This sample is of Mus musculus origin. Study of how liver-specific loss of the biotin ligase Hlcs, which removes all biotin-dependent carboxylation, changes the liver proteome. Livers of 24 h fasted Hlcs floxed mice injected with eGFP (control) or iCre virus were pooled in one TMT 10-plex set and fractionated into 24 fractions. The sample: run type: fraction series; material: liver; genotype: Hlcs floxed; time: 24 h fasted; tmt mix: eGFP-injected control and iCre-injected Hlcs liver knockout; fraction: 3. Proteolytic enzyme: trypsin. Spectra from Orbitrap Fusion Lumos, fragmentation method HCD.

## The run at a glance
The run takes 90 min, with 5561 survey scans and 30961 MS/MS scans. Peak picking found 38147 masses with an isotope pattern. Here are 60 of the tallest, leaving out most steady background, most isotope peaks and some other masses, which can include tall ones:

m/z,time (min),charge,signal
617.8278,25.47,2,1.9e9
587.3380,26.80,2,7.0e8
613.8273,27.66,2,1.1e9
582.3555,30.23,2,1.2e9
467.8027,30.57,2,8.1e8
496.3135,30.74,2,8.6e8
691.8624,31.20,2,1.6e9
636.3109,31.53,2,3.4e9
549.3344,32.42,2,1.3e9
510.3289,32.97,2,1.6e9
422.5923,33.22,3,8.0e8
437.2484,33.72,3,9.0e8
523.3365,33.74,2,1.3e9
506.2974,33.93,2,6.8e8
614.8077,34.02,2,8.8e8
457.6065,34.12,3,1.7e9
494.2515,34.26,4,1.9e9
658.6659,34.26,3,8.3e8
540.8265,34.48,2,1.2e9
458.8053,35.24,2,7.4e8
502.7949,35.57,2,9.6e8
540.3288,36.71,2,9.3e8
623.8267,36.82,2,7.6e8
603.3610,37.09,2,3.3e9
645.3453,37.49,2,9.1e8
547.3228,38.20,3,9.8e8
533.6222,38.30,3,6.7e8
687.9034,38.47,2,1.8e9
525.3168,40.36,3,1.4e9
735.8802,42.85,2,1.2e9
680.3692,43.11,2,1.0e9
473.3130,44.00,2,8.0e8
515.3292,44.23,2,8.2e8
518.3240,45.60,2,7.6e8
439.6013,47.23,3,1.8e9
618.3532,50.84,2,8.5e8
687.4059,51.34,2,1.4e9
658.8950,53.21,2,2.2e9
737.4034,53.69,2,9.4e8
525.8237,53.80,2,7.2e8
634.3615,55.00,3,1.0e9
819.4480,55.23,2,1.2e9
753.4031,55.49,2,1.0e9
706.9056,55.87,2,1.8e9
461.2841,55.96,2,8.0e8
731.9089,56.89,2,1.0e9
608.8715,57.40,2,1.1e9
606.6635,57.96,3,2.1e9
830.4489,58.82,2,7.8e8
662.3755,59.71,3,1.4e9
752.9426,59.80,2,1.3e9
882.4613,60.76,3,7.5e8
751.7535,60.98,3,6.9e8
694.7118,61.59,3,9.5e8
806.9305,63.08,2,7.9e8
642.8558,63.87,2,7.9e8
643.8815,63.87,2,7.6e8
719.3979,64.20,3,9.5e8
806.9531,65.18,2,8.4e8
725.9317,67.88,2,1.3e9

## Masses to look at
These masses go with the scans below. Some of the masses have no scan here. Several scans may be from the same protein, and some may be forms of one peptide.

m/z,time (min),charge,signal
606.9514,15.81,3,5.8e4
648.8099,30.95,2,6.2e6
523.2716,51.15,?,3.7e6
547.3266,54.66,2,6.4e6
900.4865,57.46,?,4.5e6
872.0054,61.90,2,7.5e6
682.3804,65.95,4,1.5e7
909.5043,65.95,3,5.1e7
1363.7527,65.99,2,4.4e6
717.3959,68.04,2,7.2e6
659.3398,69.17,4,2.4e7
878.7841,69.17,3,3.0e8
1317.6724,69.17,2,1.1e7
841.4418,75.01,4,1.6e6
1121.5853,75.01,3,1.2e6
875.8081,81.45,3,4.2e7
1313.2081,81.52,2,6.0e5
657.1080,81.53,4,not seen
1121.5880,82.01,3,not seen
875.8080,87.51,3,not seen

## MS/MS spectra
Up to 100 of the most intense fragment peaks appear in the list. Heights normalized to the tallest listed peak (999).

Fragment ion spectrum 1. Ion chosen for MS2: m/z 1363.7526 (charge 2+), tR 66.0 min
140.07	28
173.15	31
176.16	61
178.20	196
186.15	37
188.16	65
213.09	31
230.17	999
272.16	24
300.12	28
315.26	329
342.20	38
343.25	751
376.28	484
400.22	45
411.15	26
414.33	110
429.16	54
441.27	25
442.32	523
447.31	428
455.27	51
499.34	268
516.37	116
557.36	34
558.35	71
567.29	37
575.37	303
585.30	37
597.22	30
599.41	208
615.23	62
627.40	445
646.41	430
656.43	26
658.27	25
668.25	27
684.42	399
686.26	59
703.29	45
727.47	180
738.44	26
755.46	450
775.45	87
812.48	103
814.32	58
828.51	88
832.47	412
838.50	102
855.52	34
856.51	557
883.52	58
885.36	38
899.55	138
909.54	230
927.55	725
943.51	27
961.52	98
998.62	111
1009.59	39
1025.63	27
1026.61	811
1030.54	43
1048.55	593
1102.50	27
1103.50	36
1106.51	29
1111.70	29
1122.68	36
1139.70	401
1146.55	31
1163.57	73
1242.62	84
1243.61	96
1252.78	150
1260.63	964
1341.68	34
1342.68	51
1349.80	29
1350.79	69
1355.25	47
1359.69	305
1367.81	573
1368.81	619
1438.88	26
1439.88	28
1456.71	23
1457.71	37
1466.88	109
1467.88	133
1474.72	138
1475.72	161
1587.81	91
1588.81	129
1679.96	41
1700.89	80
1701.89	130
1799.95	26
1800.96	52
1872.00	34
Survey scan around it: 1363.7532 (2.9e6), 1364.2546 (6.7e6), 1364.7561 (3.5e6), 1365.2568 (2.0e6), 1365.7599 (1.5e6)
First choice: [TMT6plex]-LVGQGATAVLLDVPDSEGEAQAK[TMT6plex] [99%]
Protein: a variant or close relative of 3-hydroxyacyl-CoA dehydrogenase type-2 (Hsd17b10, O08756)
Interpreted peaks: y1 +K[TMT6plex] (376.28), y2 +A (447.31), y3 +Q (575.37), y4 +A (646.41), y5 +E (775.45), y6 +G (832.47), y7 +E (961.52), y8 +S (1048.55), y9 +D (1163.57), y10 +P (1260.63), y11 +V (1359.69), y12 +D (1474.72), y13 +L (1587.81), y14 +L (1700.89), y15 +V (1799.95), b1 +[TMT6plex]-L (343.25), b2 +V (442.32), b3 +G (499.34), b4 +Q (627.40), b5 +G (684.42), b6 +A (755.46), b7 +T (856.51), b8 +A (927.55), b9 +V (1026.61), b10 +L (1139.70), b11 +L (1252.78), b12 +D (1367.81), b13 +V (1466.88), y3-18 (557.36), y3-17 (558.35), y7-18 (943.51), y8-18 (1030.54), y9-17 (1146.55), y10-18 (1242.62), y10-17 (1243.61), y11-18 (1341.68), y12-18 (1456.71), y12-17 (1457.71), b6-17 (738.44), b7-18 (838.50), b8-18 (909.54), b9-17 (1009.59), b10-17 (1122.68), b12-18 (1349.80), b12-17 (1350.79), a1 (315.26), a2 (414.33), a4 (599.41), a5 (656.43), a6 (727.47), a7 (828.51), a8 (899.55), a9 (998.62), a10 (1111.70), a13 (1438.88), parent-17^2 (1355.25), internal PD (213.09), internal TAV (272.16), internal PDS (300.12), internal LLD (342.20), internal PDSE (429.16), internal VLLD (441.27), internal PDSEGE (615.23), cleaved tag (230.17), y11-18 iso1 (1342.68), b12 iso1 (1368.81), a13 iso1 (1439.88), b13 iso1 (1467.88), y12 iso1 (1475.72), y13 iso1 (1588.81), y14 iso1 (1701.89), y15 iso1 (1800.96)

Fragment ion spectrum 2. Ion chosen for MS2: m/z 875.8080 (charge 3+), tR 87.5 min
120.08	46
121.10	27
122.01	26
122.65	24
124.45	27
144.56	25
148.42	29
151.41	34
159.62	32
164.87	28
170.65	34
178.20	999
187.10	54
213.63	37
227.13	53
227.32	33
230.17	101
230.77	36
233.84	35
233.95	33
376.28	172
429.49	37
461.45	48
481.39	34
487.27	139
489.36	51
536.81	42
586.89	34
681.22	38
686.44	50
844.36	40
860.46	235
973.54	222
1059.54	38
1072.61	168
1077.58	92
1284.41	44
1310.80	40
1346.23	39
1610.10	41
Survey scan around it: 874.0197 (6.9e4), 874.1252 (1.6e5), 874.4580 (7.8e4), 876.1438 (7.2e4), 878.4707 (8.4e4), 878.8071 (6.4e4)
First choice: [TMT6plex]-ELSSVDLVIEAVFEDM[Oxidation]NLK[TMT6plex] [90%]
Protein: Peroxisomal bifunctional enzyme (Ehhadh, Q9DBM2)
Interpreted peaks: y1 +K[TMT6plex] (376.28), y2 +L (489.36), b6 (860.46), b7 +L (973.54), b8 +V (1072.61), y4-64 (686.44), y7-64 (1077.58), imm F (120.08), cleaved tag (230.17)

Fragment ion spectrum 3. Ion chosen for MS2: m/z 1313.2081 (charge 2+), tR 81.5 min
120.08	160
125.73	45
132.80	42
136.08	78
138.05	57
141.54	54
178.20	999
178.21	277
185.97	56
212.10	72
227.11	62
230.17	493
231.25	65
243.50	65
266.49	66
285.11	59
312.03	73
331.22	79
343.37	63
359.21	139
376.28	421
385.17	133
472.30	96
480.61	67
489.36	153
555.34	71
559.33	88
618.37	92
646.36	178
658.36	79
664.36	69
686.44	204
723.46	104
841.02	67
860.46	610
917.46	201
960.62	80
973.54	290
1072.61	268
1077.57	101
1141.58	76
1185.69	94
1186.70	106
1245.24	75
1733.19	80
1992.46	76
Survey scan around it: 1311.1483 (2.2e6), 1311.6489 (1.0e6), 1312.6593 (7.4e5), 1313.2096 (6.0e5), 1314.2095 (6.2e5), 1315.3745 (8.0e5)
Same neutral mass as scan 2, at another charge, but 6 min earlier. Recurring here: scan 2's b6, b7, b8, y1 and y2.
First choice: [TMT6plex]-ELSSVDLVIEAVFEDM[Oxidation]NLK[TMT6plex] [99%]
Protein: Peroxisomal bifunctional enzyme (Ehhadh, Q9DBM2)
Interpreted peaks: y1 +K[TMT6plex] (376.28), y2 +L (489.36), y7 (1141.58), y17^2 (1077.57), b1 +[TMT6plex]-E (359.21), b2 +L (472.30), b3 +S (559.33), b4 +S (646.36), b6 +VD (860.46), b7 +L (973.54), b8 +V (1072.61), b9 +I (1185.69), y4-64 (686.44), a1 (331.22), a4 (618.37), imm F (120.08), cleaved tag (230.17), b9 iso1 (1186.70)

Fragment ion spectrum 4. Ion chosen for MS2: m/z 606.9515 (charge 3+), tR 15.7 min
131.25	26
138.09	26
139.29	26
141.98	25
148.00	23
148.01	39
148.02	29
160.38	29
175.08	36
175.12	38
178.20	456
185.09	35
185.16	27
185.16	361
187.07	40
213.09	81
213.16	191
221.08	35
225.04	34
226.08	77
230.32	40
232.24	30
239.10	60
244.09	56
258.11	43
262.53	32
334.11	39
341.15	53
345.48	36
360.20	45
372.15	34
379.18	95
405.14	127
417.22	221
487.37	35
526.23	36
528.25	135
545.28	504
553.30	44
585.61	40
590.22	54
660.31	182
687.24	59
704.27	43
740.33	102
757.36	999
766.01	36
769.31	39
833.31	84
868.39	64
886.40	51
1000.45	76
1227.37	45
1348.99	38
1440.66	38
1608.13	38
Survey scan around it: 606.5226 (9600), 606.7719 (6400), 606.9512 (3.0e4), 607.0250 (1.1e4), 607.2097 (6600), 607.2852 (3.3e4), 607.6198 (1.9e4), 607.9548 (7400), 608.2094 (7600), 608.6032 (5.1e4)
First choice: [TMT6plex]-AGEM[Oxidation]GQNEPDQGGQR [90%]
Protein: 3-hydroxyacyl-CoA dehydrogenase type-2 (Hsd17b10, O08756)
Interpreted peaks: y1 +R (175.12), y3 +GQ (360.20), y4 +G (417.22), y5 +Q (545.28), y6 +D (660.31), y7 +P (757.36), y7^2 (379.18), y8 +E (886.40), y9 +N (1000.45), y5-17 (528.25), y7-17 (740.33), y8-18 (868.39), parent-64^3 (585.61), internal PD-28 (185.09), internal GE (187.07), internal PD (213.09), internal NE-18 (226.08), internal NE (244.09), internal GEM[Oxidation] (334.11), internal NEP (341.15), internal QNE (372.15)

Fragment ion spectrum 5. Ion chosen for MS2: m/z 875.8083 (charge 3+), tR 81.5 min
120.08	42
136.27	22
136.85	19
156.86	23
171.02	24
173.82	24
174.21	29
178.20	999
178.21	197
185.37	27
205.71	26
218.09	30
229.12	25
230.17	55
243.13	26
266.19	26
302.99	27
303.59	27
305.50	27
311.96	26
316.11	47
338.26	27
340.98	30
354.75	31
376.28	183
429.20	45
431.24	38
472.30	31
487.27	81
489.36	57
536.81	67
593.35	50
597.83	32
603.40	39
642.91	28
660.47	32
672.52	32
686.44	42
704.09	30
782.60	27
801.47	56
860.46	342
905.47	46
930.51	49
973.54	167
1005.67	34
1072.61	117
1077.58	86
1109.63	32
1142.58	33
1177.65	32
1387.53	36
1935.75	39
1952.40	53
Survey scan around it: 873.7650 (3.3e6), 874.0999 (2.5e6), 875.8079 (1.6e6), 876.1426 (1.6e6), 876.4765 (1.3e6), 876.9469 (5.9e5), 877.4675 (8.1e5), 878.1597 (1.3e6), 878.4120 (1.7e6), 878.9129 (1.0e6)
Same precursor as scan 2, but 6 min earlier. The peaks in common include that scan's b6, b7, b8, y1 and y2.
First choice: [TMT6plex]-ELSSVDLVIEAVFEDM[Oxidation]NLK[TMT6plex] [90%]
Protein: Peroxisomal bifunctional enzyme (Ehhadh, Q9DBM2)
Interpreted peaks: y1 +K[TMT6plex] (376.28), y2 +L (489.36), y3 +N (603.40), b2 +[TMT6plex]-EL (472.30), b6 (860.46), b7 +L (973.54), b8 +V (1072.61), y4-64 (686.44), y5-64 (801.47), y6-64 (930.51), y7-64 (1077.58), imm F (120.08), cleaved tag (230.17)

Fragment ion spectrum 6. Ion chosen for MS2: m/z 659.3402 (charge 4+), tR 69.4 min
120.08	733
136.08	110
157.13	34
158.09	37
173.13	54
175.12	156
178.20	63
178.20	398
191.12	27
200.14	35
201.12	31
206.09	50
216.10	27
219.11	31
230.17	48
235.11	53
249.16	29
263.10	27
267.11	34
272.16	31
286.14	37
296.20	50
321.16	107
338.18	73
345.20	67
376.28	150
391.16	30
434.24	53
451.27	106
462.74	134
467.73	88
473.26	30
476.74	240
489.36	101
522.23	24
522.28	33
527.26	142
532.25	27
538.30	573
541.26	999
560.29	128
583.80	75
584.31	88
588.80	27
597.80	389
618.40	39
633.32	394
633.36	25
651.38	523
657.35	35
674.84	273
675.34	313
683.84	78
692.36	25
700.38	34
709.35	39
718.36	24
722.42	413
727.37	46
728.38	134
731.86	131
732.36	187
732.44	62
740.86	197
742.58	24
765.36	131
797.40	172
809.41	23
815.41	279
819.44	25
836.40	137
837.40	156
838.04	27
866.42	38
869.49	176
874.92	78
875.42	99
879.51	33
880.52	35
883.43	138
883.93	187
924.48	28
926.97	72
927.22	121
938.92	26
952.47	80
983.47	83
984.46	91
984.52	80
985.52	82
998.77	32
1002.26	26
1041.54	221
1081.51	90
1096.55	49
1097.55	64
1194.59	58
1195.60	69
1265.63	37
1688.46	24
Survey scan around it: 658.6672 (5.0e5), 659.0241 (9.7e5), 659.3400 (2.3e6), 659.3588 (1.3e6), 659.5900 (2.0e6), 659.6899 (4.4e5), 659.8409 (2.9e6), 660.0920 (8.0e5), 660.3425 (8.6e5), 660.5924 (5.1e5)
First choice: [TMT6plex]-DQSPASHEIATNLGDFAISLYR [99%]
Protein: Alpha-1-antitrypsin 1-2 (Serpina1b, P22599) (or a close relative)
Interpreted peaks: y1 +R (175.12), y2 +Y (338.18), y3 +L (451.27), y4 +S (538.30), y5 +I (651.38), y6 +A (722.42), y7 +F (869.49), y8 +D (984.52), y9 +G (1041.54), y19^3 (692.36), b1 +[TMT6plex]-D (345.20), b2 +Q (473.26), b3 +S (560.29), b5 +PA (728.38), b6 +S (815.41), b7 +H (952.47), b7^2 (476.74), b8 +E (1081.51), b8^2 (541.26), b9 +I (1194.59), b9^2 (597.80), b10 +A (1265.63), b10^2 (633.32), b11^2 +T (683.84), b12^2 +N (740.86), b13^2 +L (797.40), b15^2 +GD (883.43), y1-17 (158.09), y2-17 (321.16), y3-17 (434.24), b7-18^2 (467.73), b8-18^2 (532.25), b9-18^2 (588.80), b11-18^2 (674.84), b12-18^2 (731.86), b15-17^2 (874.92), a5 (700.38), a7 (924.48), internal IS-28 (173.13), internal FA-28 (191.12), internal IS (201.12), internal QS (216.10), internal FA (219.11), internal DF-28 (235.11), internal DF (263.10), internal HE (267.11), internal AIS (272.16), internal LGD (286.14), internal GDFA (391.16), internal PASHE (522.23), imm F (120.08), imm Y (136.08), cleaved tag (230.17), b11-18^2 iso1 (675.34), b12-18^2 iso1 (732.36), b15-17^2 iso1 (875.42), b15^2 iso1 (883.93), y8 iso1 (985.52), b9 iso1 (1195.60)

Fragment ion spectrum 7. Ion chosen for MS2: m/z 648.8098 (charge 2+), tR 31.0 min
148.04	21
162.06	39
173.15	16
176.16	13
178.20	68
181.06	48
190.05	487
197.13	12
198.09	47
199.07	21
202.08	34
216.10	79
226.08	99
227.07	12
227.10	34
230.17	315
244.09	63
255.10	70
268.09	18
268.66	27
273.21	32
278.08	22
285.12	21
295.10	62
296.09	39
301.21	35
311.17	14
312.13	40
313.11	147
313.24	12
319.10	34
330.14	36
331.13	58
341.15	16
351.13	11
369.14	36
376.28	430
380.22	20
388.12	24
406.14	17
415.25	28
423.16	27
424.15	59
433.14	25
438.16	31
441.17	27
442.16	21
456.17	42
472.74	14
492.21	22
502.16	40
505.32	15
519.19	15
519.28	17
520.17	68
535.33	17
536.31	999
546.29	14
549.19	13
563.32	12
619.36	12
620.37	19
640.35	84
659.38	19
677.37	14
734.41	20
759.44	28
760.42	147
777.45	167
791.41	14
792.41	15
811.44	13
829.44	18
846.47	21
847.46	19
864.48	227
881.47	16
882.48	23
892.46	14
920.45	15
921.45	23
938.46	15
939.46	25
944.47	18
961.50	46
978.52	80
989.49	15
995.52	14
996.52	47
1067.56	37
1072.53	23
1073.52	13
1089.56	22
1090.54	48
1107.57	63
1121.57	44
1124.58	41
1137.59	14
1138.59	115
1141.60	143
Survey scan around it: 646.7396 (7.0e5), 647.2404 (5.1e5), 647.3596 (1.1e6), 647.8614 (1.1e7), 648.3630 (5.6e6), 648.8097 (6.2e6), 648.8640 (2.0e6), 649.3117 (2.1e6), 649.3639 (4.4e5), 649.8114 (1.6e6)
First choice: [Acetyl]-M[Oxidation]ENSQLC[Carbamidomethyl]K[TMT6plex] [99%]
Protein: Heterogeneous nuclear ribonucleoprotein A0 (Hnrnpa0, Q9CX86)
Interpreted peaks: y1 +K[TMT6plex] (376.28), y2 +C[Carbamidomethyl] (536.31), y4 +QL (777.45), y5 +S (864.48), y6 +N (978.52), y7 +E (1107.57), b1 +[Acetyl]-M[Oxidation] (190.05), b2 +E (319.10), b3 +N (433.14), b4 +S (520.17), y2-17 (519.28), y4-18 (759.44), y4-17 (760.42), y5-18 (846.47), y5-17 (847.46), y6-17 (961.50), y7-18 (1089.56), y7-17 (1090.54), b2-64 (255.10), b3-64 (369.14), b4-64 (456.17), b4-18 (502.16), a1 (162.06), internal SQ-18 (198.09), internal NS (202.08), internal SQ (216.10), internal EN-18 (226.08), internal EN (244.09), internal NSQ-18 (312.13), internal ENS-18 (313.11), internal NSQ (330.14), internal ENS (331.13), cleaved tag (230.17)

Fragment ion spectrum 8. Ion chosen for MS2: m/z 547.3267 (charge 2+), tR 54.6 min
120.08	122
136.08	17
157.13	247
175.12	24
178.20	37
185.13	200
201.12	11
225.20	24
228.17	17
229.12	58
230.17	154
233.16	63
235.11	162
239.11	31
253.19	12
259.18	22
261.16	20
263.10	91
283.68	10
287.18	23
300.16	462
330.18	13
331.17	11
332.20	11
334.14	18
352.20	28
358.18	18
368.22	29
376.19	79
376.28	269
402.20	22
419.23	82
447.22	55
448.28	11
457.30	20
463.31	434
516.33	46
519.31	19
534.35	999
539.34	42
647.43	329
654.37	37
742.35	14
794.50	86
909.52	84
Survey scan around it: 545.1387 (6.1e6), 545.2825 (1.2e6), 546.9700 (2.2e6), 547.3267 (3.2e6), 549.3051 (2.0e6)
First choice: ALDFIASK[TMT6plex] [99%]
Protein: Alpha-actinin-4 (Actn4, P57780) (or a close relative)
Interpreted peaks: y1 +K[TMT6plex] (376.28), y2 +S (463.31), y3 +A (534.35), y4 +I (647.43), y5 +F (794.50), y6 +D (909.52), b2 +AL (185.13), b3 +D (300.16), b4 +F (447.22), y3-18 (516.33), a2 (157.13), a4 (419.23), internal LD-28 (201.12), internal LD (229.12), internal FI-28 (233.16), internal DF-28 (235.11), internal FI (261.16), internal DF (263.10), internal FIA (332.20), internal LDF (376.19), imm F (120.08), cleaved tag (230.17)

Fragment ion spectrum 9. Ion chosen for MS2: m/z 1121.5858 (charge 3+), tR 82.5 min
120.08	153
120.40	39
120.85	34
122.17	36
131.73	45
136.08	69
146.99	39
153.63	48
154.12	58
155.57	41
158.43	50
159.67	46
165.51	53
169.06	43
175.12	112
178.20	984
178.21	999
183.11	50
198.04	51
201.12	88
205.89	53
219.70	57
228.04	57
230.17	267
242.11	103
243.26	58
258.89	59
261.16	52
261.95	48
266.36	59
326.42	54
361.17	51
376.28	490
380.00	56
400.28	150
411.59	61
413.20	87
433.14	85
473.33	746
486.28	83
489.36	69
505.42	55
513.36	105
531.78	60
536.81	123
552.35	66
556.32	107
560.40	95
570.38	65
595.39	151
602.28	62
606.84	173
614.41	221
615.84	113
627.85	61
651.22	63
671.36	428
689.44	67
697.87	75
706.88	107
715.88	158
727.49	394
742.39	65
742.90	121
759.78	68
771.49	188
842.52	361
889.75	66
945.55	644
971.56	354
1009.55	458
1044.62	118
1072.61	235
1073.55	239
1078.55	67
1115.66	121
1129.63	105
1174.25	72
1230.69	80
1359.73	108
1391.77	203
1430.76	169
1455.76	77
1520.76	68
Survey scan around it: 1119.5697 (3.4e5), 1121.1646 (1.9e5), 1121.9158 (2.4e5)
First choice: [TMT6plex]-AVLTIDETGTEAAAATVFEAVPM[Oxidation]SM[Oxidation]PPILR [90%]
Protein: Alpha-1-antitrypsin 1-2 (Serpina1b, P22599)
Interpreted peaks: y1 +R (175.12), y5 (595.39), y9 (1073.55), b2 +[TMT6plex]-AV (400.28), b3 +L (513.36), b4 +T (614.41), b5 +I (727.49), b6 +D (842.52), b7 +E (971.56), b8 +T (1072.61), b9 +G (1129.63), b10 +T (1230.69), b11 +E (1359.73), b12 +A (1430.76), y9-64 (1009.55), y13-64 (1455.76), a8 (1044.62), imm F (120.08), cleaved tag (230.17)

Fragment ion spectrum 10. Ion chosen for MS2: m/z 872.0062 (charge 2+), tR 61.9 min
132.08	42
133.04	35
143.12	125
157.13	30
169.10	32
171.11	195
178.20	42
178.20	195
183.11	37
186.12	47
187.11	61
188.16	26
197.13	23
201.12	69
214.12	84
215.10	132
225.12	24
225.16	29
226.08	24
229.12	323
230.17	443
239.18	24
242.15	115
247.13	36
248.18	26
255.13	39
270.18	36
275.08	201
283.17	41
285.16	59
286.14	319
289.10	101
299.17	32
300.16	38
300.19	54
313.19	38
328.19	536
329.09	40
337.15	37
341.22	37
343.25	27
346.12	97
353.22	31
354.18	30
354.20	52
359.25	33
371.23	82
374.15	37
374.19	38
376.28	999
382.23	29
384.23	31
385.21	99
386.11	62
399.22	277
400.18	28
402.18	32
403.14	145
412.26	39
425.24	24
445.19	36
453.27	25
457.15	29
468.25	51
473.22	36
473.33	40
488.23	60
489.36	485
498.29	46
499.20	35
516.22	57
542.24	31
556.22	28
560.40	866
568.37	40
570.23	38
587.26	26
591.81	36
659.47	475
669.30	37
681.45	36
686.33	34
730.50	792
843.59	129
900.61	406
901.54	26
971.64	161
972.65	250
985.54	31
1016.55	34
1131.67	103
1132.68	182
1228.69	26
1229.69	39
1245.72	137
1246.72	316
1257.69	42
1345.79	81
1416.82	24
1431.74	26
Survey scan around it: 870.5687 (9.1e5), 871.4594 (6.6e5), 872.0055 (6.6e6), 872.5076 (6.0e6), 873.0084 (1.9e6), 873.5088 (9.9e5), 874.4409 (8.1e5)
First choice: IDVAVNC[Carbamidomethyl]AGIAVAIK[TMT6plex] [99%]
Protein: 3-hydroxyacyl-CoA dehydrogenase type-2 (Hsd17b10, O08756)
Interpreted peaks: y1 +K[TMT6plex] (376.28), y2 +I (489.36), y3 +A (560.40), y4 +V (659.47), y5 +A (730.50), y6 +I (843.59), y7 +G (900.61), y8 +A (971.64), y9 +C[Carbamidomethyl] (1131.67), y10 +N (1245.72), b2 +ID (229.12), b3 +V (328.19), b4 +A (399.22), b5 +V (498.29), y1-17 (359.25), y10-17 (1228.69), a2 (201.12), a3 (300.19), a4 (371.23), internal VA-28 (143.12), internal VA (171.11), internal VN-28 (186.12), internal DV-28 (187.11), internal VN (214.12), internal DV (215.10), internal AGI (242.15), internal VAV (270.18), internal NC[Carbamidomethyl] (275.08), internal AVN (285.16), internal DVA (286.14), internal C[Carbamidomethyl]AG (289.10), internal AGIA (313.19), internal GIAV (341.22), internal NC[Carbamidomethyl]A (346.12), internal VNC[Carbamidomethyl] (374.15), internal VAVN (384.23), internal DVAV (385.21), internal C[Carbamidomethyl]AGI (402.18), internal NC[Carbamidomethyl]AG (403.14), internal AVNC[Carbamidomethyl] (445.19), imm C(cam) (133.04), cleaved tag (230.17)

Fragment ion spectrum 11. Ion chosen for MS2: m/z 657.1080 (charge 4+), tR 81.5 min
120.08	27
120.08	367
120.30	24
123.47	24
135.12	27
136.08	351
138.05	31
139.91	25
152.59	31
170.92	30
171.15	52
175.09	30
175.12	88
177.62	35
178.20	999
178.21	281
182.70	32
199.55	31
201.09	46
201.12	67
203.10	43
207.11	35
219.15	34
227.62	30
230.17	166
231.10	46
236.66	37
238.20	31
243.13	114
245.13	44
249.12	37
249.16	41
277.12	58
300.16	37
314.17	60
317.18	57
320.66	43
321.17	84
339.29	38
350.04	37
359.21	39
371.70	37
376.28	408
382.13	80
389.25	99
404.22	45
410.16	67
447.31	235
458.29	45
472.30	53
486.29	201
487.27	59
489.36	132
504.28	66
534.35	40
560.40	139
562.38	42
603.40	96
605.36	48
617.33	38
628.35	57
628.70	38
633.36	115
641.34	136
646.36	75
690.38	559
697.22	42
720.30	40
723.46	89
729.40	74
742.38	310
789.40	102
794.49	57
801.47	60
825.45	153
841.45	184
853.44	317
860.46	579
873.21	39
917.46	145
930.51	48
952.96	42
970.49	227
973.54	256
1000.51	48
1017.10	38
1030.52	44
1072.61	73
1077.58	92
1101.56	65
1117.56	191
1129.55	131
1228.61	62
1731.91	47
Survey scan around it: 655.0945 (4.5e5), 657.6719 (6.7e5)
Same neutral mass as scan 5, in a different charge state and at about the same time. The peaks in common include scan 5's b2, b6, b7, b8, y1, y2 and y3.
First choice: [TMT6plex]-ELSSVDLVIEAVFEDM[Oxidation]NLK[TMT6plex] [99%]
Protein: Peroxisomal bifunctional enzyme (Ehhadh, Q9DBM2)
Interpreted peaks: y1 +K[TMT6plex] (376.28), y2 +L (489.36), y3 +N (603.40), b1 +[TMT6plex]-E (359.21), b2 +L (472.30), b4 +SS (646.36), b6 +VD (860.46), b7 +L (973.54), b8 +V (1072.61), y5-64 (801.47), y6-64 (930.51), y7-64 (1077.58), b4-18 (628.35), internal EAV (300.16), internal IEA (314.17), imm F (120.08), cleaved tag (230.17)

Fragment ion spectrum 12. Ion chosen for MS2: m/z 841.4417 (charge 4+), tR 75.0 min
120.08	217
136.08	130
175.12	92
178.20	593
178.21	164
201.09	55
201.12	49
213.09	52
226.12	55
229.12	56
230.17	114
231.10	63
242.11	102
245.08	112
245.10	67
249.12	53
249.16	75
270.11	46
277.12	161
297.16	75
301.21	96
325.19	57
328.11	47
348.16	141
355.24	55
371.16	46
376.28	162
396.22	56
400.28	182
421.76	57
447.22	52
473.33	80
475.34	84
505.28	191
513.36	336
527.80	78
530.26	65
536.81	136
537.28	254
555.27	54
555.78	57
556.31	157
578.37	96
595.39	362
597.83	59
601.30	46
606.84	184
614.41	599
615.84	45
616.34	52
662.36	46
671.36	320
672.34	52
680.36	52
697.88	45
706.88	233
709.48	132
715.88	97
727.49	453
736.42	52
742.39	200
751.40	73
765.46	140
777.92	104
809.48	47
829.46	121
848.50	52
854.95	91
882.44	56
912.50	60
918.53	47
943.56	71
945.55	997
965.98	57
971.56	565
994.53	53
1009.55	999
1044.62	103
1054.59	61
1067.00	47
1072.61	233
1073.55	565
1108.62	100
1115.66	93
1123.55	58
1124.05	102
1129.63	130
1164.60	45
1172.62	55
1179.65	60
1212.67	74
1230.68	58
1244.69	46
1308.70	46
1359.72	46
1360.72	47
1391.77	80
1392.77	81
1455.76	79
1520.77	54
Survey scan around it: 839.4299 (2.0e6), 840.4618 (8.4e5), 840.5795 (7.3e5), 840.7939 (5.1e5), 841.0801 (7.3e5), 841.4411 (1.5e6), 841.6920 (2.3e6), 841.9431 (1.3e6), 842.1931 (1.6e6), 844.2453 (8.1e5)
The same neutral mass as scan 9, in a different charge state, but 7 min earlier. Shared peaks include that scan's b7, b8, b9, b10, b11, y1, y5 and y9.
First choice: [TMT6plex]-AVLTIDETGTEAAAATVFEAVPM[Oxidation]SM[Oxidation]PPILR [99%]
Protein: Alpha-1-antitrypsin 1-2 (Serpina1b, P22599)
Interpreted peaks: y1 +R (175.12), y5 (595.39), y7 +SM[Oxidation] (829.46), y9 +PM[Oxidation] (1073.55), y9^2 (537.28), y10 +V (1172.62), b1 +[TMT6plex]-A (301.21), b2 +V (400.28), b3 +L (513.36), b4 +T (614.41), b5 +I (727.49), b7 +DE (971.56), b8 +T (1072.61), b9 +G (1129.63), b10 +T (1230.68), b11 +E (1359.72), y5-17 (578.37), y7-64 (765.46), y8-64 (912.50), y9-64 (1009.55), y9-64^2 (505.28), y10-64 (1108.62), y11-64 (1179.65), y12-64 (1308.70), y13-64 (1455.76), b5-18 (709.48), b8-18 (1054.59), b10-18 (1212.67), a7 (943.56), a8 (1044.62), internal FEA (348.16), internal VFEA (447.22), imm F (120.08), cleaved tag (230.17), b11 iso1 (1360.72)

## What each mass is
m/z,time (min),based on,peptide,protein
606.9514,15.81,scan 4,[TMT6plex]-AGEM[Oxidation]GQNEPDQGGQR,Hsd17b10
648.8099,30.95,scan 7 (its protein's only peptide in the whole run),[Acetyl]-M[Oxidation]ENSQLC[Carbamidomethyl]K[TMT6plex],Hnrnpa0 (rests on one peptide)
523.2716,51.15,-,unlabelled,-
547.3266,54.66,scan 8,ALDFIASK[TMT6plex],Actn4 (or a close relative)
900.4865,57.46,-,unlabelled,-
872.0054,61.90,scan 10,IDVAVNC[Carbamidomethyl]AGIAVAIK[TMT6plex],Hsd17b10
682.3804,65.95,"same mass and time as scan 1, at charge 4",[TMT6plex]-LVGQGATAVLLDVPDSEGEAQAK[TMT6plex],a variant or close relative of Hsd17b10
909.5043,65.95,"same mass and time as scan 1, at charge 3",[TMT6plex]-LVGQGATAVLLDVPDSEGEAQAK[TMT6plex],a variant or close relative of Hsd17b10
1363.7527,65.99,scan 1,[TMT6plex]-LVGQGATAVLLDVPDSEGEAQAK[TMT6plex],a variant or close relative of Hsd17b10
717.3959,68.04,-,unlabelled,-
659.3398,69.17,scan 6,[TMT6plex]-DQSPASHEIATNLGDFAISLYR,Serpina1b (or a close relative)
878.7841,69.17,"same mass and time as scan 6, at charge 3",[TMT6plex]-DQSPASHEIATNLGDFAISLYR,Serpina1b (or a close relative)
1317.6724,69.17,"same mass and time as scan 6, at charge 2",[TMT6plex]-DQSPASHEIATNLGDFAISLYR,Serpina1b (or a close relative)
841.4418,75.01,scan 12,[TMT6plex]-AVLTIDETGTEAAAATVFEAVPM[Oxidation]SM[Oxidation]PPILR,Serpina1b
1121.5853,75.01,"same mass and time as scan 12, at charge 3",[TMT6plex]-AVLTIDETGTEAAAATVFEAVPM[Oxidation]SM[Oxidation]PPILR,Serpina1b
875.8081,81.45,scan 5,[TMT6plex]-ELSSVDLVIEAVFEDM[Oxidation]NLK[TMT6plex],Ehhadh
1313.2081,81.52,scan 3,[TMT6plex]-ELSSVDLVIEAVFEDM[Oxidation]NLK[TMT6plex],Ehhadh
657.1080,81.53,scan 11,[TMT6plex]-ELSSVDLVIEAVFEDM[Oxidation]NLK[TMT6plex],Ehhadh
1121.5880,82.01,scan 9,[TMT6plex]-AVLTIDETGTEAAAATVFEAVPM[Oxidation]SM[Oxidation]PPILR,Serpina1b
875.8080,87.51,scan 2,[TMT6plex]-ELSSVDLVIEAVFEDM[Oxidation]NLK[TMT6plex],Ehhadh

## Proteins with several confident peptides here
- Scans 1, 4 and 10: 3 peptides of 3-hydroxyacyl-CoA dehydrogenase type-2 (Hsd17b10, O08756) or of its close relatives.
- Scans 6, 9 and 12: 2 peptides of Alpha-1-antitrypsin 1-2 (Serpina1b, P22599). These scans cover residues 36-57 and 355-384 of its 413 residues. 1 of the peptides could also come from a close relative.